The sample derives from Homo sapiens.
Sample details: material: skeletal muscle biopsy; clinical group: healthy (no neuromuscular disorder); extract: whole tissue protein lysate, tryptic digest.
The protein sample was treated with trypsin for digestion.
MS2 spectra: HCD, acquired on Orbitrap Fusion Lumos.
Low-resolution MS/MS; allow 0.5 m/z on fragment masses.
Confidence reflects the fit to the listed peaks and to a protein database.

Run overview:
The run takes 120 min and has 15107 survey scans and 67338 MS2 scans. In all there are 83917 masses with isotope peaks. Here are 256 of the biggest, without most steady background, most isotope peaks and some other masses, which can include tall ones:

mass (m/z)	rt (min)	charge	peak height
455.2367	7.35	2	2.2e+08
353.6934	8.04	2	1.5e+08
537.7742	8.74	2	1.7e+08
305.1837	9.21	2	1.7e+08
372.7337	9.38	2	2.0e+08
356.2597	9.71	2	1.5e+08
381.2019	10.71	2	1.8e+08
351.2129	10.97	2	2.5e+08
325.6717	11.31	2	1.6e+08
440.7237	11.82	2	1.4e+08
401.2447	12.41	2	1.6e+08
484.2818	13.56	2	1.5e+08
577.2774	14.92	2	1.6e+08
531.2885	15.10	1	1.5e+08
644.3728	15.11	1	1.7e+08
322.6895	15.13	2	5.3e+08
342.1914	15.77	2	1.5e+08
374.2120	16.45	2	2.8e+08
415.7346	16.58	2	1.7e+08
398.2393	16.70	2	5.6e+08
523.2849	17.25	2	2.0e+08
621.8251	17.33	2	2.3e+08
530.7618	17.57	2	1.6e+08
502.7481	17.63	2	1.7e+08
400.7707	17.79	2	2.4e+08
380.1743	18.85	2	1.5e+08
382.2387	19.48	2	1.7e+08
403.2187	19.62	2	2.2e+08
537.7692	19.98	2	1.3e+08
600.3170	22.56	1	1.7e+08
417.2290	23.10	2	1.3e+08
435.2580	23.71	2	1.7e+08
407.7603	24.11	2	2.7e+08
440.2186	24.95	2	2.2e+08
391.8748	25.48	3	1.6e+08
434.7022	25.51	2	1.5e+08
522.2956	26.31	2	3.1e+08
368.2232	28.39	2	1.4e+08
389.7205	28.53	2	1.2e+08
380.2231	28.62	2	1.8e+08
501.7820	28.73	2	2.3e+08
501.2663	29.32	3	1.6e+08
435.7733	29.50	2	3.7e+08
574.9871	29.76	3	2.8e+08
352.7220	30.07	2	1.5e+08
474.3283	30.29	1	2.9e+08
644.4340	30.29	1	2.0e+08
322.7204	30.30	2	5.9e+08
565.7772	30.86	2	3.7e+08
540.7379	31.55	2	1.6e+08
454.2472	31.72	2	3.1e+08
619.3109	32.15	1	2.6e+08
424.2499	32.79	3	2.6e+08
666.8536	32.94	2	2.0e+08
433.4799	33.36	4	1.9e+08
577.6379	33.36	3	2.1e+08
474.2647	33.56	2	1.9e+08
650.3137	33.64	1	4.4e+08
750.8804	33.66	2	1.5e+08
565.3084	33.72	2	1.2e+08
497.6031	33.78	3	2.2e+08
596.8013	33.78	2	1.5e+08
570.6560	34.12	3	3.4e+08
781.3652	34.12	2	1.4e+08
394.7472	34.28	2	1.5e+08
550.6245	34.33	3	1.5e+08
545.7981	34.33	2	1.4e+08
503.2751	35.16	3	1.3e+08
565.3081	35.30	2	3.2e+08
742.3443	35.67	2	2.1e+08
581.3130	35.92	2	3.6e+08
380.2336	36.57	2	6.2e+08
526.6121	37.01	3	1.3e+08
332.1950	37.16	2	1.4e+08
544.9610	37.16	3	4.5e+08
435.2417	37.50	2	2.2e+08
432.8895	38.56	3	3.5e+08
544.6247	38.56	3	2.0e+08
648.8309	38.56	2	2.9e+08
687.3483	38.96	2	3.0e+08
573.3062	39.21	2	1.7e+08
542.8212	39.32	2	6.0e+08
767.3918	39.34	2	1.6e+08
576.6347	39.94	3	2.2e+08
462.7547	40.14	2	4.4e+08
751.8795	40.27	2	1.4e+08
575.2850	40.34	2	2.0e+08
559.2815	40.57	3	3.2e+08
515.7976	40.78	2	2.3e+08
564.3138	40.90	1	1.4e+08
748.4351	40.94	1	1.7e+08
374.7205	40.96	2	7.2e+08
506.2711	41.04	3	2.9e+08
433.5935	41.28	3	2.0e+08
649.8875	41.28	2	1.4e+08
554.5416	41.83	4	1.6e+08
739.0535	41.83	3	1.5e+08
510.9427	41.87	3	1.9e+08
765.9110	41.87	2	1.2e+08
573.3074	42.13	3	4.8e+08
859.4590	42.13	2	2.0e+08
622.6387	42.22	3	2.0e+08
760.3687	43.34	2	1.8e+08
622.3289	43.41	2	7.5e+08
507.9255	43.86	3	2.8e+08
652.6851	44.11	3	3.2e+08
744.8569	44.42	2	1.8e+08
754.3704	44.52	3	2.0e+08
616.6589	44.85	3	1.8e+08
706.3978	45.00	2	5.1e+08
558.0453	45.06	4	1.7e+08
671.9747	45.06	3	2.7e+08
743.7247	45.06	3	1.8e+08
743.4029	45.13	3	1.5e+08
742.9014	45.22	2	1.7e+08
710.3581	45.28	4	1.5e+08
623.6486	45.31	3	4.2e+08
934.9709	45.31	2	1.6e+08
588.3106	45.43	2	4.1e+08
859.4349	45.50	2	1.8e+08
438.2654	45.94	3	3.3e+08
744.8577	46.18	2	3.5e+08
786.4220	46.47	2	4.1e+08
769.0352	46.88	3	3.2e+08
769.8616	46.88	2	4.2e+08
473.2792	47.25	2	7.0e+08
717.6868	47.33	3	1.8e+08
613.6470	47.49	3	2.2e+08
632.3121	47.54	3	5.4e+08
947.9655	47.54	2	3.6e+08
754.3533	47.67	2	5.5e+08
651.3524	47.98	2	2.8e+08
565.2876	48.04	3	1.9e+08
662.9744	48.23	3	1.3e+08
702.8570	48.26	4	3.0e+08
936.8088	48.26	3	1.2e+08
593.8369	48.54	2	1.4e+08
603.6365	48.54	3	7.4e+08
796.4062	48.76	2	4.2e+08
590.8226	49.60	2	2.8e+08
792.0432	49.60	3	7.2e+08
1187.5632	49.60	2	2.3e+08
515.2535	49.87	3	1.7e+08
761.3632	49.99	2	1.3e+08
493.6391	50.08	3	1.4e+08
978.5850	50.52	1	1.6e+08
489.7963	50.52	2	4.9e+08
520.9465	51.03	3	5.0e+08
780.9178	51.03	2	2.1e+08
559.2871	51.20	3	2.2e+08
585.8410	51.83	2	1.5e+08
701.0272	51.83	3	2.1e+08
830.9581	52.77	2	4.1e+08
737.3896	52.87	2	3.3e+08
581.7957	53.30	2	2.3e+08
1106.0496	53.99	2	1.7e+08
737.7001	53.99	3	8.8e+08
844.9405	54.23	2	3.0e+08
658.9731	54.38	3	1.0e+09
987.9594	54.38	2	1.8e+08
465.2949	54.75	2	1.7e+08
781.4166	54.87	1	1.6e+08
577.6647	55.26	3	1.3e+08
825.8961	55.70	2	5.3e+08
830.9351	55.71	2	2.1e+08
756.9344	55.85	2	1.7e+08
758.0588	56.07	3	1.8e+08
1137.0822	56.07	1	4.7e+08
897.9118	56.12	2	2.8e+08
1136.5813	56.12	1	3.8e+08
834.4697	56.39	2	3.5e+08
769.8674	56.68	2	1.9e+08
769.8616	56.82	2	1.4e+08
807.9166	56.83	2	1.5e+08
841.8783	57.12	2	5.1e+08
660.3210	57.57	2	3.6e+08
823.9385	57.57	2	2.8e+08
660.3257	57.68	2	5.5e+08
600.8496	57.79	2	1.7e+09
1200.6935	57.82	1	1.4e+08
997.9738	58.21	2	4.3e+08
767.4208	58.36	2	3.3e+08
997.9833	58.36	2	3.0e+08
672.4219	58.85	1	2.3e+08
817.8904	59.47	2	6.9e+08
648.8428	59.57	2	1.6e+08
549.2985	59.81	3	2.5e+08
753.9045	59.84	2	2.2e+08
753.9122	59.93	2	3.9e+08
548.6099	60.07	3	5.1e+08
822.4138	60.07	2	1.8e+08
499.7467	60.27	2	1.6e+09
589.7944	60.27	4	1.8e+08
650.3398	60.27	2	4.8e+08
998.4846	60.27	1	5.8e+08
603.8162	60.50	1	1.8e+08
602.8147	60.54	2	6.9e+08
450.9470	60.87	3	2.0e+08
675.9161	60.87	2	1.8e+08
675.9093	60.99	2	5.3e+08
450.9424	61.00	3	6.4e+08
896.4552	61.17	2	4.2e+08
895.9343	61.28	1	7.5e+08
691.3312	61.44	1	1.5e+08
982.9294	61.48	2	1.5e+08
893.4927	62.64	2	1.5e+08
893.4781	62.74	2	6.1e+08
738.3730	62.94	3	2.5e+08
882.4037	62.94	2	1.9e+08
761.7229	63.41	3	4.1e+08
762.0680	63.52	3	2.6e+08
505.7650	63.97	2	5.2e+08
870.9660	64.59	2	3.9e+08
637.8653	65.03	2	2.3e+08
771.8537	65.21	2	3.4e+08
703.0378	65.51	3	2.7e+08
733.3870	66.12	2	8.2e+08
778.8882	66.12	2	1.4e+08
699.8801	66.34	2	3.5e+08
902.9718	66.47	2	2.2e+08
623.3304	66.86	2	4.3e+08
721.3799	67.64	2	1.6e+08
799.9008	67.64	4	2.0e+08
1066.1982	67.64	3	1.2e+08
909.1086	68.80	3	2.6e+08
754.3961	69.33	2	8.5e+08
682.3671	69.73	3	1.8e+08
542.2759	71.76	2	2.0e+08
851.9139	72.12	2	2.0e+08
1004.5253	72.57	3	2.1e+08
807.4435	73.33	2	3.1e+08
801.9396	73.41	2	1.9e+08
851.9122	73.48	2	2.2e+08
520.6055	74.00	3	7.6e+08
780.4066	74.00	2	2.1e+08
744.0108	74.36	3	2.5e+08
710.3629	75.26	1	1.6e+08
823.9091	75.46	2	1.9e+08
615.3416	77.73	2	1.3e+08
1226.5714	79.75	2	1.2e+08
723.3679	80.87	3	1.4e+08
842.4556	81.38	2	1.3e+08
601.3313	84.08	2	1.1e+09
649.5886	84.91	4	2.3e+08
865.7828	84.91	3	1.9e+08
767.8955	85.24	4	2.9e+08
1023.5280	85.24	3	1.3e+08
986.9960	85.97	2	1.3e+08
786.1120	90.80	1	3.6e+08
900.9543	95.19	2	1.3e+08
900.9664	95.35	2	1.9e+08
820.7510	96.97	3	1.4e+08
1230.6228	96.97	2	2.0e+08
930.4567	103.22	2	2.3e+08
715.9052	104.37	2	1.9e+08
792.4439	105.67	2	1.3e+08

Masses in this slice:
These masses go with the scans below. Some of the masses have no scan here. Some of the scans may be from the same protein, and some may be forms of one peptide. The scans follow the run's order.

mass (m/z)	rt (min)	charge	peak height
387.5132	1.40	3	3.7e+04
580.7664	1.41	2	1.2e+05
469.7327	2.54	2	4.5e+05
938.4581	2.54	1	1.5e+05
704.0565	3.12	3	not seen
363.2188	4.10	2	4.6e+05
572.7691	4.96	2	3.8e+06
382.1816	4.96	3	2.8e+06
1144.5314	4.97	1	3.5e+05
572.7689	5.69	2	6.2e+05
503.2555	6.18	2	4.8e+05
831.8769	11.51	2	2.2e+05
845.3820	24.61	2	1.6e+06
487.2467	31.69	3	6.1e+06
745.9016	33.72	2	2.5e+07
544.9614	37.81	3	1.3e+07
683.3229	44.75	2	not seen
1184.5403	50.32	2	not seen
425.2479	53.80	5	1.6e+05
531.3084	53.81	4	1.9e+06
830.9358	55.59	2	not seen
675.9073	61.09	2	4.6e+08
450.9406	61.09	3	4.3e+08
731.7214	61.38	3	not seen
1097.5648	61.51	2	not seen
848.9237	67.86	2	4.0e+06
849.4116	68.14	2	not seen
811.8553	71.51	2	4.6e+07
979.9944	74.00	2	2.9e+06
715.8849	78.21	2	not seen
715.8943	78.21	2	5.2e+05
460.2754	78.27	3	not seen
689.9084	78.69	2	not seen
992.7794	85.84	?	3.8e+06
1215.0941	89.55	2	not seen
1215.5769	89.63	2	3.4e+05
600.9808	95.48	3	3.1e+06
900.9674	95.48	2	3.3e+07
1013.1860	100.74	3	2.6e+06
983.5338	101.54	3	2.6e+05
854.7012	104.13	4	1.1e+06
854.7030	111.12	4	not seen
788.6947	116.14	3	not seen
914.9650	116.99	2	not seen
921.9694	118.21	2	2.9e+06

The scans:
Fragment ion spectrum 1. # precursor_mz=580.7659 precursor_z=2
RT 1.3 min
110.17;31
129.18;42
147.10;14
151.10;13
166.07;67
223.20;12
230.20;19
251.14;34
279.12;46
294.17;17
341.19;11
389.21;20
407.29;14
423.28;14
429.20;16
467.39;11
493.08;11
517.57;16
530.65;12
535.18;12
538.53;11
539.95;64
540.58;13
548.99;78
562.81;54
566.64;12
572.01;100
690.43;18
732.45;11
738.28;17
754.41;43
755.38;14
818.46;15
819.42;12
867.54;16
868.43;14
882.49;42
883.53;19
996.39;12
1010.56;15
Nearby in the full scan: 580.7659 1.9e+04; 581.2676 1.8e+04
Assigned peaks:
mz,ion
572.01,parent-H2O++
166.07,b1
279.12,b2
754.41,y6
882.49,y7
129.18,y1-H2O
251.14,a2
110.17,imm(H)
389.21,b3-H2O
883.53,y7 isotope
294.17,y2
738.28,b6
867.54,b7
755.38,y6 isotope
407.29,b3
423.28,y3
147.10,y1
996.39,b8-H2O
Ranked matches:
- [+27.9949]-HLKSEDEM[+15.9949]K: 85%
- other: 15%
Source protein: Myoglobin (MB, P02144)

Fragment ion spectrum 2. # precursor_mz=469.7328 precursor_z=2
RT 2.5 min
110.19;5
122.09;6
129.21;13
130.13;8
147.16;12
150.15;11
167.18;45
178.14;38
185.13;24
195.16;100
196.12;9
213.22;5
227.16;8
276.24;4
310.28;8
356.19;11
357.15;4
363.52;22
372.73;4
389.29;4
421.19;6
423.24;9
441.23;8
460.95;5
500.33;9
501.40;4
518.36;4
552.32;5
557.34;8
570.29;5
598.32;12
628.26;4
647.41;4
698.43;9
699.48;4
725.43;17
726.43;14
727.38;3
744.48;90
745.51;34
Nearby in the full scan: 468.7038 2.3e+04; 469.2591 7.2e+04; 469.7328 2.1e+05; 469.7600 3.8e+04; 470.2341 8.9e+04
Assigned peaks:
mz,ion
195.16,b2
744.48,y6
167.18,a2
745.51,y6 isotope
129.21,y1-H2O
147.16,y1
500.33,y4-H2O
441.23,y7++
421.19,b4
460.95,parent-H2O++
110.19,imm(H)
276.24,y2
647.41,y5
389.29,y3
518.36,y4
372.73,y6++
Ranked matches:
- GHPET[+27.9949]LEK: 90%
Source protein: Myoglobin (MB, P02144)

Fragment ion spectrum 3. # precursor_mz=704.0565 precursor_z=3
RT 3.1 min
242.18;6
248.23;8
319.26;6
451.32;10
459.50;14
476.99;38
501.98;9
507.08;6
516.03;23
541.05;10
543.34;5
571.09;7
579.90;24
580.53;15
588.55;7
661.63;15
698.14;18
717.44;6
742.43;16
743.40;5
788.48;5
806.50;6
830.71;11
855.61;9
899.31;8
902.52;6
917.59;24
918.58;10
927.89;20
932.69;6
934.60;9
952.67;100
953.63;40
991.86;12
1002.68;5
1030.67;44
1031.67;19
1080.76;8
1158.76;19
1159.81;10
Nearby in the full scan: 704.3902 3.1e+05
Assigned peaks:
mz,ion
952.67,y9
1030.67,b9
953.63,y9 isotope
476.99,y9++
917.59,b8
579.90,b10++
516.03,b9++
927.89,y17++
1158.76,b10
1031.67,b9 isotope
742.43,y7
661.63,y18+++
459.50,b8++
991.86,y18++
830.71,y15++
451.32,b4
541.05,y10++
918.58,b8 isotope
1159.81,b10 isotope
855.61,y8
934.60,y9-H2O
248.23,y2
1080.76,y10
899.31,y16++
588.55,b5
571.09,b10-H2O++
319.26,y3
717.44,b6
507.08,b9-H2O++
743.40,y7 isotope
543.34,y5
788.48,b7
Ranked matches:
- KKGHHEAEIKPLAQSHATK: 65%
- KKGHHEAELKPLAQSHATK: 30%
The sequence fits with Ile and with Leu.
Source protein: Myoglobin (MB, P02144)

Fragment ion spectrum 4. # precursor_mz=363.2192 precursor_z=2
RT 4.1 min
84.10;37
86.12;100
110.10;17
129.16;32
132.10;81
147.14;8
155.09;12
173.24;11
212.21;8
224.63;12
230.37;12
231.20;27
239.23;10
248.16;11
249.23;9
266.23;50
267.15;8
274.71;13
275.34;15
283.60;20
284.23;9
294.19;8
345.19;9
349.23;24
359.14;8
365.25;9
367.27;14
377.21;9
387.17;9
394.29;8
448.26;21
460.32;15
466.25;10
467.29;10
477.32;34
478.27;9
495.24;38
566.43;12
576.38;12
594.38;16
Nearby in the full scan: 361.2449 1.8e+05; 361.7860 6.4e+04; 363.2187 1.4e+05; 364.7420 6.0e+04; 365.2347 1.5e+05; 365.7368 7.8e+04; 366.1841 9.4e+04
Assigned peaks:
mz,ion
86.12,imm(L/I)
132.10,y1
266.23,b2
495.24,b5
477.32,b5-H2O
231.20,y2
110.10,imm(H)
594.38,b6
460.32,y5
576.38,b6-H2O
248.16,b2-H2O
377.21,b4-NH3
394.29,b4
Ranked matches:
- KHGATVL: 95%
Source protein: Myoglobin (MB, P02144)

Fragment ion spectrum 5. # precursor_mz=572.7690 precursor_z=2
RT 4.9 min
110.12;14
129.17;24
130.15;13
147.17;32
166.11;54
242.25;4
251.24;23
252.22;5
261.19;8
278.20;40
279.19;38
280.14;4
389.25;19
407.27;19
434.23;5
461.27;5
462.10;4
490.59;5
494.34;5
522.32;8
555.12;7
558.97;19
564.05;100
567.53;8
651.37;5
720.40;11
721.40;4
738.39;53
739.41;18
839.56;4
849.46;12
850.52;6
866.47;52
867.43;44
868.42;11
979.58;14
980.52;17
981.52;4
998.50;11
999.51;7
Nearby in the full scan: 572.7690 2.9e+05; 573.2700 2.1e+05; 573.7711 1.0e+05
Relative to scan 1, this peptide measures about 15.99 Da lighter. The peaks in common include that scan's b1 and y1. Shifted by that mass: scan 1's y2 to 278.20, y6 to 738.39, y7 to 866.47.
Assigned peaks:
mz,ion
564.05,parent-H2O++
166.11,b1
738.39,y6
866.47,y7
278.20,y2
147.17,y1
129.17,y1-H2O
251.24,a2
407.27,y3 or b3
389.25,b3-H2O or y3-H2O
739.41,y6 isotope
980.52,b8-H2O
979.58,y8
110.12,imm(H)
849.46,b7-H2O or y7-NH3
998.50,b8
720.40,b6-H2O
522.32,y4
261.19,b2-H2O or y2-NH3
999.51,b8 isotope
651.37,y5
494.34,b4
839.56,a7
Ranked matches:
- [+27.9949]-HLKSEDEMK: 90%
Source protein: Myoglobin (MB, P02144)

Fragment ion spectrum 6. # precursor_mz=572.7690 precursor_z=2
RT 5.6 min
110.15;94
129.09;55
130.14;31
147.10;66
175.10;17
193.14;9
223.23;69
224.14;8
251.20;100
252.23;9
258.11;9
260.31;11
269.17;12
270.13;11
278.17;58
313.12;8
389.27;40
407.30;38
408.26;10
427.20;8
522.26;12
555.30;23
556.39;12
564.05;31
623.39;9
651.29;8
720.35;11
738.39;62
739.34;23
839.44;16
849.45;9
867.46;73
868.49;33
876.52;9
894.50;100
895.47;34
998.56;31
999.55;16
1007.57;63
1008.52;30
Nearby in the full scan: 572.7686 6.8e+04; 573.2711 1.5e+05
Same precursor as scan 5. A modification may sit on another residue here, which would move the fragments between the two sites. The peaks in common include that scan's b8, y1, y2, y4, y5 and y6.
Assigned peaks:
mz,ion
894.50,y7
251.20,b2
867.46,b7
223.23,a2
147.10,y1
1007.57,y8
738.39,y6
278.17,y2
129.09,y1-H2O
389.27,b3-H2O
407.30,y3 or b3
895.47,y7 isotope
868.49,b7 isotope
564.05,parent-H2O++
998.56,b8
1008.52,y8 isotope
739.34,y6 isotope
999.55,b8 isotope
839.44,a7
522.26,y4
720.35,b6-H2O or y6-H2O
260.31,y2-H2O
876.52,y7-H2O
849.45,b7-H2O
623.39,b5
651.29,y5
Ranked matches:
- HLK[+27.9949]SEDEMK: 70%
- HLKS[+27.9949]EDEMK: 20%
Same sequence; the site is what is uncertain.
Source protein: Myoglobin (MB, P02144)

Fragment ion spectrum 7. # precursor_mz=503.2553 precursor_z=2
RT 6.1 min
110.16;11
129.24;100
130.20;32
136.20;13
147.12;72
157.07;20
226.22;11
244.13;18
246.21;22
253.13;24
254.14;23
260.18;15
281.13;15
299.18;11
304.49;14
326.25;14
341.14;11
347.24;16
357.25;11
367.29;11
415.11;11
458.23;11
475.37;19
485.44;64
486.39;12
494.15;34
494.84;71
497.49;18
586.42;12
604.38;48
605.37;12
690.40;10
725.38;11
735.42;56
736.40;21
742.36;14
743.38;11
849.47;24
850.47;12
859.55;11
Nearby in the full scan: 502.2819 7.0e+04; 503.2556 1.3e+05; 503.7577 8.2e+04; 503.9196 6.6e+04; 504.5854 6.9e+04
Assigned peaks:
mz,ion
129.24,a1 or y1-H2O
147.12,y1
735.42,y6
604.38,y5
494.15,parent-H2O++
849.47,y7
253.13,b2-H2O
246.21,y2
736.40,y6 isotope
157.07,b1
475.37,y4
347.24,y3
742.36,b6-H2O
605.37,y5 isotope
850.47,y7 isotope
859.55,b7
Ranked matches:
- [+27.9949]-KNMEQTVK: 90%
Source protein: Myosin-2 (MYH2, Q9UKX2) (or a close relative)

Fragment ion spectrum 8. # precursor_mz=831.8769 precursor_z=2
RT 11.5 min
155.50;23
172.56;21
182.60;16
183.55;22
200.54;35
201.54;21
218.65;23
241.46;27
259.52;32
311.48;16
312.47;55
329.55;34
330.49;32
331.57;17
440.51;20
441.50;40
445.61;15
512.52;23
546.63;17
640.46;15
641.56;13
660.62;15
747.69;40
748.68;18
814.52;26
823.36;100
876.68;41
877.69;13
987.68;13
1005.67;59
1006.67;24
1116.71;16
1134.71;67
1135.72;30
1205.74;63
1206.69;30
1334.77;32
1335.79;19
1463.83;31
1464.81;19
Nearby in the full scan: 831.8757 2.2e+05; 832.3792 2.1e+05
Assigned peaks:
mz,ion
823.36,parent-H2O++
1134.71,y10
1205.74,y11
1005.67,y9
876.68,y8
747.69,y7
1334.77,y12
1463.83,y13
1206.69,y11 isotope
1135.72,y10 isotope
1006.67,y9 isotope
512.52,b5-NH3
440.51,b4-H2O
1464.81,y13 isotope
1335.79,y12 isotope
748.68,y7 isotope
546.63,y5
1116.71,y10-H2O
445.61,y4
660.62,y6
640.46,b6-H2O
987.68,y9-H2O
877.69,y8 isotope
Ranked matches:
- QAEEAEEQ[+0.9840]SNTNLAK: 85%
- QAEEAEEQSN[+0.9840]TNLAK: 10%
Same sequence; the site is what is uncertain.
Source protein: Myosin-2 (MYH2, Q9UKX2)

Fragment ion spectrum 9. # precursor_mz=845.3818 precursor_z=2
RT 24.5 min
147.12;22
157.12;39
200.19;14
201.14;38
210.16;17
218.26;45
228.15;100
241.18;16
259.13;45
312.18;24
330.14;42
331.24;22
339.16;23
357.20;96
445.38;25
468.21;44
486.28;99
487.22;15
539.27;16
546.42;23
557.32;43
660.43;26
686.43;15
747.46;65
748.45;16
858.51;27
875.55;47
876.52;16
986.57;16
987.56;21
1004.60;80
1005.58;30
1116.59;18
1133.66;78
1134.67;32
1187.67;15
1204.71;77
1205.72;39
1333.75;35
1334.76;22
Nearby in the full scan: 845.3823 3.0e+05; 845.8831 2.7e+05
Relative to scan 8, the neutral mass is about 27.01 Da heavier. Recurring here: that scan's y4, y5, y6 and y7.
Assigned peaks:
mz,ion
228.15,b2
486.28,b4
357.20,b3
1004.60,y9
1133.66,y10
1204.71,y11
747.46,y7
875.55,y8
218.26,y2
468.21,b4-H2O
557.32,b5
157.12,b1
1205.72,y11 isotope
1333.75,y12
1134.67,y10 isotope
1005.58,y9 isotope
858.51,y8-NH3
660.43,y6
445.38,y4
339.16,b3-H2O
546.42,y5
147.12,y1
1334.76,y12 isotope
987.56,y9-NH3
1116.59,y10-NH3 or a10
210.16,b2-H2O
748.45,y7 isotope
539.27,b5-H2O
876.52,y8 isotope
986.57,y9-H2O
487.22,b4 isotope
686.43,b6
1187.67,y11-NH3
200.19,a2 or y2-H2O
Ranked matches:
- [+27.9949]-QAEEAEEQSNTNLAK: 90%
Source protein: Myosin-2 (MYH2, Q9UKX2)

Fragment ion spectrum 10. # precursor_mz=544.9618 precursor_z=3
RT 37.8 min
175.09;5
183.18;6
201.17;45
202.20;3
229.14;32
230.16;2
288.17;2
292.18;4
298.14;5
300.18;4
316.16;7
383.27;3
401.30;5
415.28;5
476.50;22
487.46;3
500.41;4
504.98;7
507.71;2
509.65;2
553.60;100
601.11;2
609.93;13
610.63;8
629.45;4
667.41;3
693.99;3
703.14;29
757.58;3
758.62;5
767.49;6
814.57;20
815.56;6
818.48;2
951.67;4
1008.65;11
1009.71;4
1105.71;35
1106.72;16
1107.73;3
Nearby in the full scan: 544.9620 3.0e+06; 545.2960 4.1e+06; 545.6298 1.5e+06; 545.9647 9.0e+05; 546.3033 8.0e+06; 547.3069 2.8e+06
Assigned peaks:
mz,ion
553.60,y10++
201.17,a2
1105.71,y10
229.14,b2
703.14,y13++
476.50,y8++
814.57,y7
1106.72,y10 isotope
609.93,y11++
1008.65,y9
504.98,y9++
767.49,y14++
815.56,y7 isotope
758.62,y14-H2O++
175.09,y1
415.28,b4
300.18,b3
500.41,y4
951.67,y8
629.45,y5
1009.71,y9 isotope
757.58,y6
667.41,y12++
693.99,y13-H2O++
383.27,y3-H2O
288.17,y2
Ranked matches:
- VEADIPGHGQEVLIR: 99%
Source protein: Myoglobin (MB, P02144)

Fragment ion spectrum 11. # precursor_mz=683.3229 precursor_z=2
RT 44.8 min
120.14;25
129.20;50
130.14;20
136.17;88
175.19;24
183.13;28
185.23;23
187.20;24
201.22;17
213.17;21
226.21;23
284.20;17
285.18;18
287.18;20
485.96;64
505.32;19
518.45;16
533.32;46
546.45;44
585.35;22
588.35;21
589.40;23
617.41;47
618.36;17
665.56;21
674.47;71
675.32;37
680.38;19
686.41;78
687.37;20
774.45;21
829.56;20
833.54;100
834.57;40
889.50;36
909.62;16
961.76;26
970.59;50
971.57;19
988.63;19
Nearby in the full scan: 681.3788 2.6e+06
Assigned peaks:
mz,ion
833.54,y7
136.17,imm(Y)
686.41,y6
674.47,parent-H2O++
485.96,y8++
970.59,y8
533.32,b4
834.57,y7 isotope
120.14,imm(F)
175.19,y1
585.35,y5
687.37,y6 isotope
505.32,a4
680.38,b5
971.57,y8 isotope
Ranked matches:
- [+27.9949]-FGYHFTQQGPR: 55%
- other: 45%
Source protein: Tropomodulin-4 (TMOD4, Q9NZQ9) (or a close relative), if the peptide is right

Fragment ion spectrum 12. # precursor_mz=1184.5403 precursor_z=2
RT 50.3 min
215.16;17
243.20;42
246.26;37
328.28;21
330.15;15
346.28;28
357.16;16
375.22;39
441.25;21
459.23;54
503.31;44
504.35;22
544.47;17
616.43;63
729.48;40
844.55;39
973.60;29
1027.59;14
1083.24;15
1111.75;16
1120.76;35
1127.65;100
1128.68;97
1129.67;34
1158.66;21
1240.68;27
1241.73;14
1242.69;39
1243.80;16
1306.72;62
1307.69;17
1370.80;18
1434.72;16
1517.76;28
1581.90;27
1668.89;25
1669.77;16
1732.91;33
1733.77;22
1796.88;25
Assigned peaks:
mz,ion
616.43,y5
1306.72,y11
459.23,b4
503.31,y4
243.20,b2
729.48,y6
844.55,y7
375.22,y3
246.26,y2
1120.76,y9
973.60,y8
1581.90,y13
1796.88,y15
441.25,b4-H2O
1307.69,y11 isotope
544.47,a5
215.16,a2
1434.72,y12
Ranked matches:
- LETDISQM[+15.9949]QGEM[+15.9949]EDILQEAR: 99%
Source protein: Myosin-2 (MYH2, Q9UKX2)

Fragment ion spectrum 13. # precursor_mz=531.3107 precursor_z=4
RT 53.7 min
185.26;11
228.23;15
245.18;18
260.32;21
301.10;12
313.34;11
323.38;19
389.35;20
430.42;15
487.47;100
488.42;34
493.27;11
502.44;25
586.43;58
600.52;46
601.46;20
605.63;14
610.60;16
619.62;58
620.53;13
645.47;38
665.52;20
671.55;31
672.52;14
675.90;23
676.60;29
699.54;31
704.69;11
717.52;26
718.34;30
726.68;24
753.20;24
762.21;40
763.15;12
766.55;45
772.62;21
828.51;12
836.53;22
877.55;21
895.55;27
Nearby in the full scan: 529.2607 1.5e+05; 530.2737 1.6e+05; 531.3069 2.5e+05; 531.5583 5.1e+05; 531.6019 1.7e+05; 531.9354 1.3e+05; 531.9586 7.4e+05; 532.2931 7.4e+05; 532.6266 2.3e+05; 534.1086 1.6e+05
Assigned peaks:
mz,ion
487.47,y5
619.62,b12++
600.52,y6
762.21,b15++
488.42,y5 isotope
671.55,y7
717.52,b14-H2O++
726.68,b14++
753.20,b15-H2O++
675.90,b13++ or y14++
772.62,y8
260.32,y2
601.46,y6 isotope
610.60,b12-H2O++
430.42,y4
672.52,y7 isotope
301.10,y6++
493.27,y10++
Ranked matches:
- ASEDLKKHGATVLTALGGILK: 90%
Source protein: Myoglobin (MB, P02144)

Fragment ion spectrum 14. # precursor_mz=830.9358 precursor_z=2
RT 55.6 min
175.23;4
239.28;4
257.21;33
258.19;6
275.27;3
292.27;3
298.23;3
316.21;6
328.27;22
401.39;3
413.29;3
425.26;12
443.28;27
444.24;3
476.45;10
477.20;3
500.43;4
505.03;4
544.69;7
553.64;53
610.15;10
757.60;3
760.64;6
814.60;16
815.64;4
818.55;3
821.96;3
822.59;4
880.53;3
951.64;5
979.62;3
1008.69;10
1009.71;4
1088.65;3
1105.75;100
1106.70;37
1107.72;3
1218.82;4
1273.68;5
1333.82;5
Relative to scan 10, this peptide measures about 27.99 Da heavier. Recurring here: scan 10's y7, y8, y8++, y9, y9++, y10, y10++ and y11++. Moved by the same mass: scan 10's b2 to 257.21, b3 to 328.27, b4 to 443.28.
Assigned peaks:
mz,ion
1105.75,y10
553.64,y10++
1106.70,y10 isotope
257.21,b2
443.28,b4
328.27,b3
814.60,y7
425.26,b4-H2O
1008.69,y9
476.45,y8++
610.15,y11++
951.64,y8
1333.82,y12
1218.82,y11
175.23,y1
500.43,y4
1009.71,y9 isotope
815.64,y7 isotope
505.03,y9++
239.28,b2-H2O
1088.65,y10-NH3
444.24,b4 isotope
821.96,parent-H2O++
401.39,y3
757.60,y6
Ranked matches:
- [+27.9949]-VEADIPGHGQEVLIR: 85%
- other: 15%
Source protein: Myoglobin (MB, P02144)

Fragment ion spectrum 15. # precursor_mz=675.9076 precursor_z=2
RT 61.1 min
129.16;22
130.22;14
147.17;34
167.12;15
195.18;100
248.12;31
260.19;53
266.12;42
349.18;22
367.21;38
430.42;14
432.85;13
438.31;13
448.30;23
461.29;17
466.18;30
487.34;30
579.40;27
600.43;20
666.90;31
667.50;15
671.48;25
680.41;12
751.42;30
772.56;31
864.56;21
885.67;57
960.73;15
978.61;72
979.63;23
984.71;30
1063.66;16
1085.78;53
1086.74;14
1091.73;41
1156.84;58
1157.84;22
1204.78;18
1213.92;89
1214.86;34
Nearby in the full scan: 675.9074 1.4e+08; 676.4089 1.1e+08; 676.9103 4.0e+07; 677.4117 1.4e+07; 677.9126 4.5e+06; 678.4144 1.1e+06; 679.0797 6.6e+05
Against scan 13, the neutral mass is about 771.41 Da lighter. Recurring here: that scan's y2, y4, y5, y6, y7 and y8.
Assigned peaks:
mz,ion
195.18,b2
1213.92,y13
978.61,b11
1156.84,y12
885.67,y9
260.19,y2
1085.78,y11
266.12,b3
1091.73,b12
367.21,b4
147.17,y1
1214.86,y13 isotope
248.12,b3-H2O
666.90,parent-H2O++
772.56,y8
751.42,b8
466.18,b5
487.34,y5
984.71,y10
579.40,b6
671.48,y7
448.30,b5-H2O
979.63,b11 isotope
1157.84,y12 isotope
349.18,b4-H2O
129.16,y1-H2O
864.56,b9
600.43,y6
1204.78,b13
461.29,b10++
1063.66,a12
167.12,a2
960.73,b11-H2O
1086.74,y11 isotope
430.42,y4
432.85,b9++
438.31,a5
680.41,b7
Ranked matches:
- HGATVLTALGGILK: 99%
Source protein: Myoglobin (MB, P02144)

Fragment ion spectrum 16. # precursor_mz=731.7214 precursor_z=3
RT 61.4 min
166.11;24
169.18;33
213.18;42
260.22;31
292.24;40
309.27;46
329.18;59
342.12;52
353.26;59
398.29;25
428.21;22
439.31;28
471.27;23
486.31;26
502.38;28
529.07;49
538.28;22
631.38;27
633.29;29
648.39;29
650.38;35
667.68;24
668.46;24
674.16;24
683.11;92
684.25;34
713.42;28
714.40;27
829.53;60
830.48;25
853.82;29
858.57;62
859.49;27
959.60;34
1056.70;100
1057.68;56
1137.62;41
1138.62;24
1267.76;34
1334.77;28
Assigned peaks:
mz,ion
1056.70,y9
683.11,y12++
858.57,y7
829.53,b7
1057.68,y9 isotope
529.07,y9++
1137.62,b10
292.24,b2
959.60,y8
1267.76,y11
260.22,y2
853.82,y15++
502.38,y4
631.38,y5
859.49,y7 isotope
830.48,b7 isotope
1138.62,b10 isotope
674.16,y12-H2O++
668.46,b12++
471.27,b4-NH3
Ranked matches:
- YKPVPDEPPNPTNIEEILK: 99%
Source protein: Tropomodulin-4 (TMOD4, Q9NZQ9)

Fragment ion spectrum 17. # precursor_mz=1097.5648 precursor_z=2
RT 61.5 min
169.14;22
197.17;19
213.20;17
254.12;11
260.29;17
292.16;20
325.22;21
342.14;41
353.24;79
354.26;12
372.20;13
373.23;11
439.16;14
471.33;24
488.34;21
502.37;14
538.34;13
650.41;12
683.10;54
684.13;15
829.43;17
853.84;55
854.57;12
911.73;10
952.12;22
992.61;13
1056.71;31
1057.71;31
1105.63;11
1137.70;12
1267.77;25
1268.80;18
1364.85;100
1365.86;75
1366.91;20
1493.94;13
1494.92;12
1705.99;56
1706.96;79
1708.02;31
Relative to scan 16, this peptide measures about 0.97 Da heavier. Shared peaks include that scan's b2, b7, b10, y2, y4 and y15++.
Assigned peaks:
mz,ion
1706.96,y15
1365.86,y12
853.84,y15++
1057.71,y9
1708.02,y15 isotope
471.33,b4-NH3
952.12,y17++
488.34,b4
1366.91,y12 isotope
292.16,b2
1268.80,y11
260.29,y2
829.43,b7
502.37,y4
372.20,b3-NH3
1137.70,b10
911.73,b16++
Ranked matches:
- YKPVPDEPPNPTN[+0.9840]IEEILK: 65%
- YKPVPDEPPN[+0.9840]PTNIEEILK: 15%
- other: 20%
Same sequence; the site is what is uncertain.
Source protein: Tropomodulin-4 (TMOD4, Q9NZQ9)

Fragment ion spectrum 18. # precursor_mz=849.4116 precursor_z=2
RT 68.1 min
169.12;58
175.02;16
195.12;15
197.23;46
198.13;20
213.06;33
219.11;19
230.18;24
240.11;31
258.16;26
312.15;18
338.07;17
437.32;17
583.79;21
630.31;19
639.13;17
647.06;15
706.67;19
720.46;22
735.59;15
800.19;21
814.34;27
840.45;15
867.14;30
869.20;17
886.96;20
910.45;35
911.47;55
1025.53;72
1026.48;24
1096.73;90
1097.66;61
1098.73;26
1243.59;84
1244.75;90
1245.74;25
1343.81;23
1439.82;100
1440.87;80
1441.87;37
Assigned peaks:
mz,ion
1244.75,y10
1440.87,y12
1097.66,y9
911.47,y7
1441.87,y12 isotope
240.11,b2-H2O
258.16,b2
1098.73,y9 isotope
1245.74,y10 isotope
230.18,a2
1343.81,y11
437.32,b4-NH3
840.45,parent-H2O++
Ranked matches:
- QEPVFADTN[+0.9840]IYMLR: 55%
- QEPVFADTNIYMLR as its M+1 isotope: 5%
- other: 40%
The 1 Da shift has two readings: isotope or deamidation.
Source protein: Histone-lysine N-methyltransferase SMYD1 (SMYD1, Q8NB12), if the peptide is right

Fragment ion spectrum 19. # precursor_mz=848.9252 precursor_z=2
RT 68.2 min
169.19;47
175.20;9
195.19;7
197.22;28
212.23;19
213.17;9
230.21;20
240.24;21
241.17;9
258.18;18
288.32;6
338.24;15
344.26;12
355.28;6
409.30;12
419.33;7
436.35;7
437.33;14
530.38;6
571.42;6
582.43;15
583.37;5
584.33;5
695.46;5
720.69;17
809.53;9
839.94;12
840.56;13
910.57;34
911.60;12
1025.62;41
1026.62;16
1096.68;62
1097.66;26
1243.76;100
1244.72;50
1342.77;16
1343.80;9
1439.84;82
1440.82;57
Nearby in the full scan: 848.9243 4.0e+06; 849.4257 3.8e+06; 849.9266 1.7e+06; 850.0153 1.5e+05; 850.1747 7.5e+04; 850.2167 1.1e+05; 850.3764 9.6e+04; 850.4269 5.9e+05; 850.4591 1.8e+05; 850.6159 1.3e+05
Assigned peaks:
mz,ion
1243.76,y10
1439.84,y12
1096.68,y9
1440.82,y12 isotope
1244.72,y10 isotope
1025.62,y8
910.57,y7
240.24,b2-H2O
230.21,a2
258.18,b2
720.69,y12++
1026.62,y8 isotope
1342.77,y11
338.24,b3-NH3
582.43,y4
437.33,b4-NH3
839.94,parent-H2O++
911.60,y7 isotope
809.53,y6
175.20,y1
1343.80,y11 isotope
436.35,b4-H2O
419.33,y3
355.28,b3
288.32,y2
695.46,y5
Ranked matches:
- QEPVFADTNIYMLR: 99%
Source protein: Histone-lysine N-methyltransferase SMYD1 (SMYD1, Q8NB12)

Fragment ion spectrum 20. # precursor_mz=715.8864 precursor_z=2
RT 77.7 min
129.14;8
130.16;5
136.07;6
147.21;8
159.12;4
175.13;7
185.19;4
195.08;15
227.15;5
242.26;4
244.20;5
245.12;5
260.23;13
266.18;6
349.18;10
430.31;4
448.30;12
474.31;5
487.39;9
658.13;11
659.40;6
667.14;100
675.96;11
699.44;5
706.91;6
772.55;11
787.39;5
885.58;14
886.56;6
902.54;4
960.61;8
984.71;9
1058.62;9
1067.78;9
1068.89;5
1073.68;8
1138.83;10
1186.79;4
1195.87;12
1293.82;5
Relative to scan 15, this peptide measures about 79.96 Da heavier. The peaks in common include that scan's b3, y1, y2, y4, y5, y8, y9 and y10. Shifted by that mass: scan 15's b6 to 659.40, b11 to 1058.62, y13 to 1293.82.
Assigned peaks:
mz,ion
667.14,parent-H3PO4++
195.08,b2
885.58,y9
260.23,y2
1195.87,y13-H3PO4
448.30,b5-H3PO4
772.55,y8
349.18,b4-H3PO4
1138.83,y12-H3PO4
984.71,y10
1058.62,b11
1067.78,y11-H3PO4
487.39,y5
129.14,y1-H2O
147.21,y1
1073.68,b12-H3PO4
960.61,b11-H3PO4
266.18,b3
706.91,parent-H2O++
659.40,b6
886.56,y9 isotope
1293.82,y13
1068.89,y11-H3PO4 isotope
430.31,y4
242.26,y2-H2O
1186.79,b13-H3PO4
Ranked matches:
- HGAT[+79.9663]VLTALGGILK: 90%
Source protein: Myoglobin (MB, P02144)

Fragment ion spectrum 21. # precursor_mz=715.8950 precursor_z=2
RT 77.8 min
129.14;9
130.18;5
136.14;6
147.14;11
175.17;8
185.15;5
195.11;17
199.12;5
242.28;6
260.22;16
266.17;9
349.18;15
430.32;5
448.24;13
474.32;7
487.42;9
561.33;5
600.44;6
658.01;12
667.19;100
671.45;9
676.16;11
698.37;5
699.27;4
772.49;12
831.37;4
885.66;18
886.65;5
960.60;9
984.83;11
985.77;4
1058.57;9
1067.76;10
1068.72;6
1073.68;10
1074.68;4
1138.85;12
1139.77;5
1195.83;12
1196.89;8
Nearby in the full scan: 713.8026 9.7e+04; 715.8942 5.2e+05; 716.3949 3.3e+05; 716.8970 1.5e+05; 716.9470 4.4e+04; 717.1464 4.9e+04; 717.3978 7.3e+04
The same precursor as scan 20 and at about the same time. Recurring here: scan 20's b11, y1, y2, y4, y5, y8, y9 and y10.
Assigned peaks:
mz,ion
667.19,parent-H3PO4++
885.66,y9
195.11,b2
260.22,y2
349.18,b4-H3PO4
448.24,b5-H3PO4
1195.83,y13-H3PO4
772.49,y8
1138.85,y12-H3PO4
984.83,y10
147.14,y1
1073.68,b12-H3PO4
1067.76,y11-H3PO4
487.42,y5
129.14,y1-H2O
266.17,b3
1058.57,b11
671.45,y7
960.60,b11-H3PO4
1196.89,y13-H3PO4 isotope
1068.72,y11-H3PO4 isotope
600.44,y6
242.28,y2-H2O
1139.77,y12-H3PO4 isotope
886.65,y9 isotope
430.32,y4
561.33,b6-H3PO4
985.77,y10 isotope
1074.68,b12-H3PO4 isotope
831.37,b8
Ranked matches:
- HGAT[+79.9663]VLTALGGILK: 99%
Source protein: Myoglobin (MB, P02144)

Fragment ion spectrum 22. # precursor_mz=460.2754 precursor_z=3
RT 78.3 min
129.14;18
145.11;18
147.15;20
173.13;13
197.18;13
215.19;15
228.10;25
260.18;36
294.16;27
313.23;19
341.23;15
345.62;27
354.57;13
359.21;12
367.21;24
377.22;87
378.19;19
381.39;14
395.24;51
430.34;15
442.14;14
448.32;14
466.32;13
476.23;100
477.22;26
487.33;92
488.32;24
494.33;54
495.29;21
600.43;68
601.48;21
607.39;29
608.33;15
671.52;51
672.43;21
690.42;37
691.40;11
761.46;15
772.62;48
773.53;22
Against scan 15, this peptide measures about 28.00 Da heavier. The peaks in common include that scan's y1, y2, y4, y5, y6, y7 and y8. Moved by the same mass: that scan's b3 to 294.16, b4 to 395.24, b5 to 494.33.
Assigned peaks:
mz,ion
476.23,b5-H2O
487.33,y5
377.22,b4-H2O
600.43,y6
494.33,b5
395.24,b4
671.52,y7
772.62,y8
690.42,b7-H2O
260.18,y2
607.39,b6 or y13++
294.16,b3
477.22,b5-H2O isotope
367.21,a4
488.32,y5 isotope
773.53,y8 isotope
601.48,y6 isotope
672.43,y7 isotope
495.29,b5 isotope
147.15,y1
378.19,b4-H2O isotope
129.14,y1-H2O
430.34,y4
761.46,b8-H2O
381.39,b8-H2O++
466.32,a5 or b10-H2O++
691.40,b7-H2O isotope
Ranked matches:
- [+27.9949]-HGATVLTALGGILK: 80%
- other: 20%
Source protein: Myoglobin (MB, P02144), if the peptide is right

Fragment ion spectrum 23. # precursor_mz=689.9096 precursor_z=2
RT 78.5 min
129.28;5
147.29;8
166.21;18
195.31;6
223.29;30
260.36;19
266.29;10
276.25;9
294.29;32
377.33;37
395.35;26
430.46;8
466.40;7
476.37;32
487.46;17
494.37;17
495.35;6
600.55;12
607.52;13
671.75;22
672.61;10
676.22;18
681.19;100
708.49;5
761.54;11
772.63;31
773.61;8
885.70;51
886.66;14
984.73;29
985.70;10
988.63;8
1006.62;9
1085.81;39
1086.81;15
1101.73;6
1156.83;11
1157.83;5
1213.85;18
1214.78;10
Against scan 15, the neutral mass is about 28.00 Da heavier. The peaks in common include that scan's y6, y7, y8, y9, y10, y11, y12 and y13. Shifted by that mass: scan 15's b2 to 223.29, b3 to 294.29, b4 to 395.35, b5 to 494.37, b7 to 708.49.
Assigned peaks:
mz,ion
681.19,parent-H2O++
885.70,y9
1085.81,y11
377.33,b4-H2O
476.37,b5-H2O
294.29,b3
772.63,y8
223.29,b2
984.73,y10
395.35,b4
671.75,y7
260.36,y2
166.21,b1
1213.85,y13
487.46,y5
494.37,b5
1086.81,y11 isotope
886.66,y9 isotope
607.52,b6 or y13++
600.55,y6
1156.83,y12
761.54,b8-H2O
266.29,a3
985.70,y10 isotope
672.61,y7 isotope
276.25,b3-H2O
1006.62,b11
147.29,y1
988.63,b11-H2O
773.61,y8 isotope
430.46,y4
466.40,a5
195.31,a2
1101.73,b12-H2O
495.35,b5 isotope
129.28,y1-H2O
1157.83,y12 isotope
708.49,b7
Ranked matches:
- [+27.9949]-HGATVLTALGGILK: 90%
Source protein: Myoglobin (MB, P02144)

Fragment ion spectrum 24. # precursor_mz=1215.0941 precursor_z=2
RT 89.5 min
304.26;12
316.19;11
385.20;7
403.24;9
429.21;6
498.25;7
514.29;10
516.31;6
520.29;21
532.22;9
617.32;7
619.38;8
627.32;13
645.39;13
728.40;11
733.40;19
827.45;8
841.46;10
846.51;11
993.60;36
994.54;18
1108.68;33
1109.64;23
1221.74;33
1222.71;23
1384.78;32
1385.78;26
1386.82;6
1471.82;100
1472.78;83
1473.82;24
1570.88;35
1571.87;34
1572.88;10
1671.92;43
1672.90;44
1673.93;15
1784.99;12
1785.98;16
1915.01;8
Assigned peaks:
mz,ion
1471.82,y12
1472.78,y12 isotope
1672.90,y14 isotope
1671.92,y14
993.60,y8
1570.88,y13
1571.87,y13 isotope
1221.74,y10
1108.68,y9
1384.78,y11
1385.78,y11 isotope
1109.64,y9 isotope
1222.71,y10 isotope
520.29,y4
733.40,y6
994.54,y8 isotope
1785.98,y15 isotope
627.32,b6-H2O
645.39,b6
304.26,y2
1784.99,y15
846.51,y7
841.46,b8-H2O
827.45,y14-H2O++
619.38,y5
498.25,b5-H2O
617.32,a6
516.31,b5
Ranked matches:
- ISEGEELTVSYIDFLNVSEER: 99%
Source protein: Histone-lysine N-methyltransferase SMYD1 (SMYD1, Q8NB12)

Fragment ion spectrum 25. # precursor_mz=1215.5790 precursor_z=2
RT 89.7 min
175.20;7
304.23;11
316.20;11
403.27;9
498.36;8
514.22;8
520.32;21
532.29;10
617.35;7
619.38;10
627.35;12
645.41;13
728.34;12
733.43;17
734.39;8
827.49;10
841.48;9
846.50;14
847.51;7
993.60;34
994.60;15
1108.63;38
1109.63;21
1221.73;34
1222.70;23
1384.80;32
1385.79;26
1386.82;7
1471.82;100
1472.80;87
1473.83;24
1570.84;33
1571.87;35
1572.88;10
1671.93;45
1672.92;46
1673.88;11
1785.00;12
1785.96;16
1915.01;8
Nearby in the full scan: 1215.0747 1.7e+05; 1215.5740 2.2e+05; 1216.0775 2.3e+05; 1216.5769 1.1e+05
Assigned peaks:
mz,ion
1472.80,y12
1672.92,y14
1571.87,y13
1385.79,y11
1473.83,y12 isotope
1222.70,y10
520.32,y4
1109.63,y9
1785.96,y15
994.60,y8
645.41,b6
627.35,b6-H2O
1673.88,y14 isotope
304.23,y2
1572.88,y13 isotope
619.38,y5
841.48,b8-H2O
734.39,y6
1915.01,y16
498.36,b5-H2O
175.20,y1
1386.82,y11 isotope
617.35,a6
847.51,y7
Ranked matches:
- ISEGEELTVSYIDFLN[+0.9840]VSEER: 35%
- ISEGEELTVSYIDFLNVSEER as its M+1 isotope: 10%
- other: 55%
The 1 Da shift has two readings: isotope or deamidation.
Source protein: Histone-lysine N-methyltransferase SMYD1 (SMYD1, Q8NB12), if the peptide is right

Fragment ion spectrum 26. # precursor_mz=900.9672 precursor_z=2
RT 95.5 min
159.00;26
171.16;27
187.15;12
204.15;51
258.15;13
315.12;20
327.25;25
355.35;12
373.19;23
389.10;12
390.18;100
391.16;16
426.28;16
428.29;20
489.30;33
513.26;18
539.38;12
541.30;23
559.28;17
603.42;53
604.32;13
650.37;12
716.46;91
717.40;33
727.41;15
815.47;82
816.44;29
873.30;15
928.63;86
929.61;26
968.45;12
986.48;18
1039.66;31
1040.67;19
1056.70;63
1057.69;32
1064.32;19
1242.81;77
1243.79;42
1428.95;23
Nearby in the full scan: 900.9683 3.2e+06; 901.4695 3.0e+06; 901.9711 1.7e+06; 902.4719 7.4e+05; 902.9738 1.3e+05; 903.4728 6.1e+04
Assigned peaks:
mz,ion
390.18,y3
716.46,y6
928.63,y8
815.47,y7
1242.81,y10
1056.70,y9
603.42,y5
204.15,y2
1243.79,y10 isotope
489.30,y4
717.40,y6 isotope
1057.69,y9 isotope
1039.66,y9-NH3
816.44,y7 isotope
171.16,b2
159.00,imm(W)
929.61,y8 isotope
1428.95,y12
541.30,b6-H2O
373.19,b4
1040.67,y9-NH3 isotope
986.48,b9
559.28,b6
391.16,y3 isotope
873.30,b8
727.41,b7-H2O
258.15,b3
604.32,y5 isotope
187.15,y2-NH3
968.45,b9-H2O
355.35,b4-H2O
Ranked matches:
- GLSDGEWQLVLNVWGK: 99%
Source protein: Myoglobin (MB, P02144)

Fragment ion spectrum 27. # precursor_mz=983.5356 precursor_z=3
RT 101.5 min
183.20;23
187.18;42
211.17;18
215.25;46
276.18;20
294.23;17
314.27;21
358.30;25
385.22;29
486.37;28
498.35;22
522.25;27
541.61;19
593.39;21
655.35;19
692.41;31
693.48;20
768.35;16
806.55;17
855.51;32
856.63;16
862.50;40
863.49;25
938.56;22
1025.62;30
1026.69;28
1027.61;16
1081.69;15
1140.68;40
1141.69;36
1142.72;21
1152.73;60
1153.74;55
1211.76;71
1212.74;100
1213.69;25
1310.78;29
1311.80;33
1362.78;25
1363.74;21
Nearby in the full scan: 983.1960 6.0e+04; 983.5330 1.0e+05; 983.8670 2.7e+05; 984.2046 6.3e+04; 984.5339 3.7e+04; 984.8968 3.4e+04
Assigned peaks:
mz,ion
1211.76,y11
1152.73,b11
1153.74,b11 isotope
215.25,b2
187.18,a2
862.50,y8
1140.68,y10
1141.69,y10 isotope
855.51,b8
692.41,y6
1025.62,y9
385.22,b4
1310.78,y12
522.25,y4
863.49,y8 isotope
1362.78,b13
498.35,b5
314.27,b3
1363.74,b13 isotope
593.39,y5
276.18,y2-H2O
541.61,b10++
294.23,y2
856.63,b8 isotope
1081.69,b10
Ranked matches:
- TIVAINKDPEAPIFQVADYGIVADLFK as its M+1 isotope: 90%
Source protein: Electron transfer flavoprotein subunit alpha, mitochondrial (ETFA, P13804)

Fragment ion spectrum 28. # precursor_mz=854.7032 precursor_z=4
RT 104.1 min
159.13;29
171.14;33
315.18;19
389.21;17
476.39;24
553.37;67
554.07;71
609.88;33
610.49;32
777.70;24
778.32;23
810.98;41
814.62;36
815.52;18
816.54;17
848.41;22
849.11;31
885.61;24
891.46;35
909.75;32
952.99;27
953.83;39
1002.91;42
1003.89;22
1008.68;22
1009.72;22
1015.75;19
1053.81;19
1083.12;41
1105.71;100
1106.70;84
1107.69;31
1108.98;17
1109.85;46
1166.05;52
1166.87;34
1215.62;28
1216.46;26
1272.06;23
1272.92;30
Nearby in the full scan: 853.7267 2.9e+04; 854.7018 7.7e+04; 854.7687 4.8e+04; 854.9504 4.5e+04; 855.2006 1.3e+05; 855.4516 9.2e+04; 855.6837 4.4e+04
Assigned peaks:
mz,ion
1105.71,y10
1106.70,y10 isotope
553.37,y10++
1166.05,y21++
1002.91,y18++
814.62,y7
171.14,b2
609.88,y11++
909.75,y17++
159.13,imm(W)
1215.62,y22++
952.99,y25+++
476.39,y8++
777.70,y21+++
1272.06,y23++
848.41,y23+++
1008.68,y9
315.18,y5++
815.52,y7 isotope
1108.98,y20++
Ranked matches:
- GLSDGEWQLVLNVWGKVEADIPGHGQEVLIR as its M+1 isotope: 75%
- GLSDGEWQLVLN[+0.9840]VWGKVEADIPGHGQEVLIR: 10%
- other: 15%
Source protein: Myoglobin (MB, P02144)

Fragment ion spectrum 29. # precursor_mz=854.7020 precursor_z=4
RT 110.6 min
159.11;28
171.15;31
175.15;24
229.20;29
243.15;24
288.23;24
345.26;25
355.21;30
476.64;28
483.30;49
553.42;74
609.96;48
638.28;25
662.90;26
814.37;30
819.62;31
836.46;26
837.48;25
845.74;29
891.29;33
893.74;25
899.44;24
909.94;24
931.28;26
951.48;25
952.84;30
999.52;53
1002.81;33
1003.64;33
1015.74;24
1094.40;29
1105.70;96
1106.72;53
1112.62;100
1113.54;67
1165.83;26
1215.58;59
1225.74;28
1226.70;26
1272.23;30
Assigned peaks:
mz,ion
1105.70,y10
553.42,y10++
1215.58,y22++
1106.72,y10 isotope
609.96,y11++
1002.81,y18++
171.15,b2
355.21,b4-H2O
952.84,y25+++
814.37,y7
159.11,imm(W)
476.64,y8++
1165.83,y21++
951.48,y8
345.26,a4
288.23,y2
909.94,y17++
175.15,y1
Ranked matches:
- GLSDGEWQLVLNVWGKVEADIPGHGQEVLIR as its M+1 isotope: 55%
- GLSDGEWQLVLN[+0.9840]VWGKVEADIPGHGQEVLIR: 20%
- other: 25%
The 1 Da shift has two readings: isotope or deamidation.
Source protein: Myoglobin (MB, P02144), if the peptide is right

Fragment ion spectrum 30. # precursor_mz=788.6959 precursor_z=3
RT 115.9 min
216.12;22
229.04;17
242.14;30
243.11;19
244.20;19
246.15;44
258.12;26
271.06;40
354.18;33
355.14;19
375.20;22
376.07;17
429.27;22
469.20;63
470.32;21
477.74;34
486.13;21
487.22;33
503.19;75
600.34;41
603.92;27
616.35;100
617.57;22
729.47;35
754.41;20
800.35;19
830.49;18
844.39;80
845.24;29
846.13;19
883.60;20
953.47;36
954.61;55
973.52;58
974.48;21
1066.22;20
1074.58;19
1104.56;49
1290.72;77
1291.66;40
Against scan 12, this peptide measures about 4.00 Da lighter. Recurring here: scan 12's y2, y3, y4, y5, y6, y7 and y8.
Assigned peaks:
mz,ion
616.35,y5
844.39,y7
1290.72,y11
503.19,y4
469.20,b4-H2O
973.52,y8
1104.56,y9
246.15,y2
600.34,b5
1291.66,y11 isotope
271.06,b2
729.47,y6
487.22,b4
354.18,b3-H2O
845.24,y7 isotope
375.20,y3
974.48,y8 isotope
470.32,b4-H2O isotope
244.20,b4++
1074.58,b9
830.49,y14-H2O++
Ranked matches:
- [+27.9949]-LETDISQMQGEMEDILQEAR: 85%
- other: 15%
Source protein: Myosin-2 (MYH2, Q9UKX2)

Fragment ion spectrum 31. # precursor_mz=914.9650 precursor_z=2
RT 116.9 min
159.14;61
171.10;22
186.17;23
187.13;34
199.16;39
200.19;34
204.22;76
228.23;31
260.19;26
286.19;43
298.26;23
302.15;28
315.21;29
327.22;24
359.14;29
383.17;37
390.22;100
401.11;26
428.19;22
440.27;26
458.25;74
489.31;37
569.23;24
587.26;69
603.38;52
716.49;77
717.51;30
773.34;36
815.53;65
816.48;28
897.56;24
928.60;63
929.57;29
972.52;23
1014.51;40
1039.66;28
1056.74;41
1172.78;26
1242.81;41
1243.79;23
Against scan 26, this peptide measures about 28.00 Da heavier. Shared peaks include scan 26's y3, y4, y5, y6, y7, y8, y9 and y10. Shifted by that mass: that scan's b2 to 199.16, b3 to 286.19, b4 to 401.11, b6 to 587.26, b9 to 1014.51.
Assigned peaks:
mz,ion
390.22,y3
716.49,y6
204.22,y2
458.25,b5
587.26,b6
815.53,y7
928.60,y8
159.14,imm(W)
603.38,y5
286.19,b3
1056.74,y9
1242.81,y10
1014.51,b9
199.16,b2
383.17,b4-H2O
489.31,y4
773.34,b7
717.51,y6 isotope
929.57,y8 isotope
1039.66,y9-NH3
816.48,y7 isotope
401.11,b4
440.27,b5-H2O
569.23,b6-H2O
186.17,y2-H2O
1243.79,y10 isotope
171.10,a2
Ranked matches:
- [+27.9949]-GLSDGEWQLVLNVWGK: 85%
- other: 15%
Source protein: Myoglobin (MB, P02144)

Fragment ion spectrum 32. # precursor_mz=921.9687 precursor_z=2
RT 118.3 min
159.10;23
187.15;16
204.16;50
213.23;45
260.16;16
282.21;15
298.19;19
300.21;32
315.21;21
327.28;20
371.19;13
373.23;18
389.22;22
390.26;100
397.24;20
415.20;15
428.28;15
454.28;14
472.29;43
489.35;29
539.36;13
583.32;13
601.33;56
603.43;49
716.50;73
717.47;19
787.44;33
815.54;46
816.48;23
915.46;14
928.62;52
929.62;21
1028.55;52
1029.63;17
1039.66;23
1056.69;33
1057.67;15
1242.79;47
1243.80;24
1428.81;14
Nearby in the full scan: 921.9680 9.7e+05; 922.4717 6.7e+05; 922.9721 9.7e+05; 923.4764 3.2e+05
Relative to scan 26, the neutral mass is about 42.00 Da heavier. Shared peaks include scan 26's y4, y5, y6, y7, y8, y9, y10 and y12. Moved by the same mass: scan 26's b2 to 213.23, b3 to 300.21, b4 to 415.20, b6 to 601.33, b8 to 915.46.
Assigned peaks:
mz,ion
390.26,y3
716.50,y6
601.33,b6
928.62,y8
1028.55,b9
204.16,y2
603.43,y5
1242.79,y10
815.54,y7
213.23,b2
472.29,b5
787.44,b7
1056.69,y9
300.21,b3
489.35,y4
1243.80,y10 isotope
816.48,y7 isotope
1039.66,y9-NH3
159.10,imm(W)
929.62,y8 isotope
397.24,b4-H2O
717.47,y6 isotope
373.23,y3-NH3
1029.63,b9 isotope
187.15,y2-NH3
1057.67,y9 isotope
415.20,b4
282.21,b3-H2O
454.28,b5-H2O
915.46,b8
1428.81,y12
583.32,b6-H2O
Ranked matches:
- [+42.0106]-GLSDGEWQLVLNVWGK: 99%
Source protein: Myoglobin (MB, P02144)

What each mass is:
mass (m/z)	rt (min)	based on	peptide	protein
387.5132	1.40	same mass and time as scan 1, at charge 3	[+27.9949]-HLKSEDEM[+15.9949]K	MB
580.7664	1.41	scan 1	[+27.9949]-HLKSEDEM[+15.9949]K	MB
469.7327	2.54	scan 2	GHPET[+27.9949]LEK	MB
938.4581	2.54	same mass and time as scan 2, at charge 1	GHPET[+27.9949]LEK	MB
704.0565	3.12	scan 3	KKGHHEAEIKPLAQSHATK (I or L uncertain)	MB
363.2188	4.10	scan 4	KHGATVL	MB
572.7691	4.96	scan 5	[+27.9949]-HLKSEDEMK	MB
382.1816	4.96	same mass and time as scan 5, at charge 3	[+27.9949]-HLKSEDEMK	MB
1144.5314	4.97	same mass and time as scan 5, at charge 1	[+27.9949]-HLKSEDEMK	MB
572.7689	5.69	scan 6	HLK[+27.9949]SEDEMK (site uncertain)	MB
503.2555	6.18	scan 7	[+27.9949]-KNMEQTVK	MYH2 (or a close relative)
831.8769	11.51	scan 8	QAEEAEEQ[+0.9840]SNTNLAK (site uncertain)	MYH2
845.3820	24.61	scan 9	[+27.9949]-QAEEAEEQSNTNLAK	MYH2
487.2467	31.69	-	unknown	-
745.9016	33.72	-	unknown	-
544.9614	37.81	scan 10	VEADIPGHGQEVLIR	MB
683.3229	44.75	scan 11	[+27.9949]-FGYHFTQQGPR (uncertain)	TMOD4 (or a close relative), if the peptide is right
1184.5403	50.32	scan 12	LETDISQM[+15.9949]QGEM[+15.9949]EDILQEAR	MYH2
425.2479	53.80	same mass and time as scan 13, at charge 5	ASEDLKKHGATVLTALGGILK	MB
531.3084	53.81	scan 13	ASEDLKKHGATVLTALGGILK	MB
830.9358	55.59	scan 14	[+27.9949]-VEADIPGHGQEVLIR	MB
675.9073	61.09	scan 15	HGATVLTALGGILK	MB
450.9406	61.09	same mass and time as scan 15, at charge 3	HGATVLTALGGILK	MB
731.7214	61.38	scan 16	YKPVPDEPPNPTNIEEILK	TMOD4
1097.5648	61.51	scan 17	YKPVPDEPPNPTN[+0.9840]IEEILK (site uncertain)	TMOD4
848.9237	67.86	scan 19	QEPVFADTNIYMLR	SMYD1
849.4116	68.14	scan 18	QEPVFADTN[+0.9840]IYMLR (uncertain)	SMYD1, if the peptide is right
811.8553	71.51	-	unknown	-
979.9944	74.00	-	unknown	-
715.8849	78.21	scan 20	HGAT[+79.9663]VLTALGGILK	MB
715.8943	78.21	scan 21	HGAT[+79.9663]VLTALGGILK	MB
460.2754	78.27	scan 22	[+27.9949]-HGATVLTALGGILK (uncertain)	MB, if the peptide is right
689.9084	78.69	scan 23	[+27.9949]-HGATVLTALGGILK	MB
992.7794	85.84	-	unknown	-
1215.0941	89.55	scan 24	ISEGEELTVSYIDFLNVSEER	SMYD1
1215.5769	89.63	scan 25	ISEGEELTVSYIDFLN[+0.9840]VSEER (only a guess)	SMYD1, if the peptide is right
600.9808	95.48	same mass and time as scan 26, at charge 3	GLSDGEWQLVLNVWGK	MB
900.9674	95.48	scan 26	GLSDGEWQLVLNVWGK	MB
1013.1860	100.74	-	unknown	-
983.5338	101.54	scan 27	TIVAINKDPEAPIFQVADYGIVADLFK as its M+1 isotope	ETFA
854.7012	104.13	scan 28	GLSDGEWQLVLNVWGKVEADIPGHGQEVLIR as its M+1 isotope (modification uncertain)	MB
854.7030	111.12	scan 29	GLSDGEWQLVLNVWGKVEADIPGHGQEVLIR as its M+1 isotope (uncertain)	MB, if the peptide is right
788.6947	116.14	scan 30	[+27.9949]-LETDISQMQGEMEDILQEAR	MYH2
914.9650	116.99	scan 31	[+27.9949]-GLSDGEWQLVLNVWGK	MB
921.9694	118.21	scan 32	[+42.0106]-GLSDGEWQLVLNVWGK	MB

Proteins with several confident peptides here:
- Scans 1, 2, 3, 4, 5, 6, 10, 13, 14, 15, 20, 21, 23, 26, 28, 31 and 32: 9 peptides of Myoglobin (MB, P02144). These scans cover residues 2-32, 36-43 and 49-97 of its 154 residues. Scans 22 and 29 may belong here too.
- Scans 7, 8, 9, 12 and 30: 3 peptides of Myosin-2 (MYH2, Q9UKX2). These scans cover residues 1736-1755, 1790-1797 and 1887-1901 of its 1941 residues. 1 of the peptides could also come from a close relative.
- Scans 19 and 24: 2 peptides of Histone-lysine N-methyltransferase SMYD1 (SMYD1, Q8NB12). These scans cover residues 242-262 and 339-352 of its 490 residues. Scans 18 and 25 may belong here too.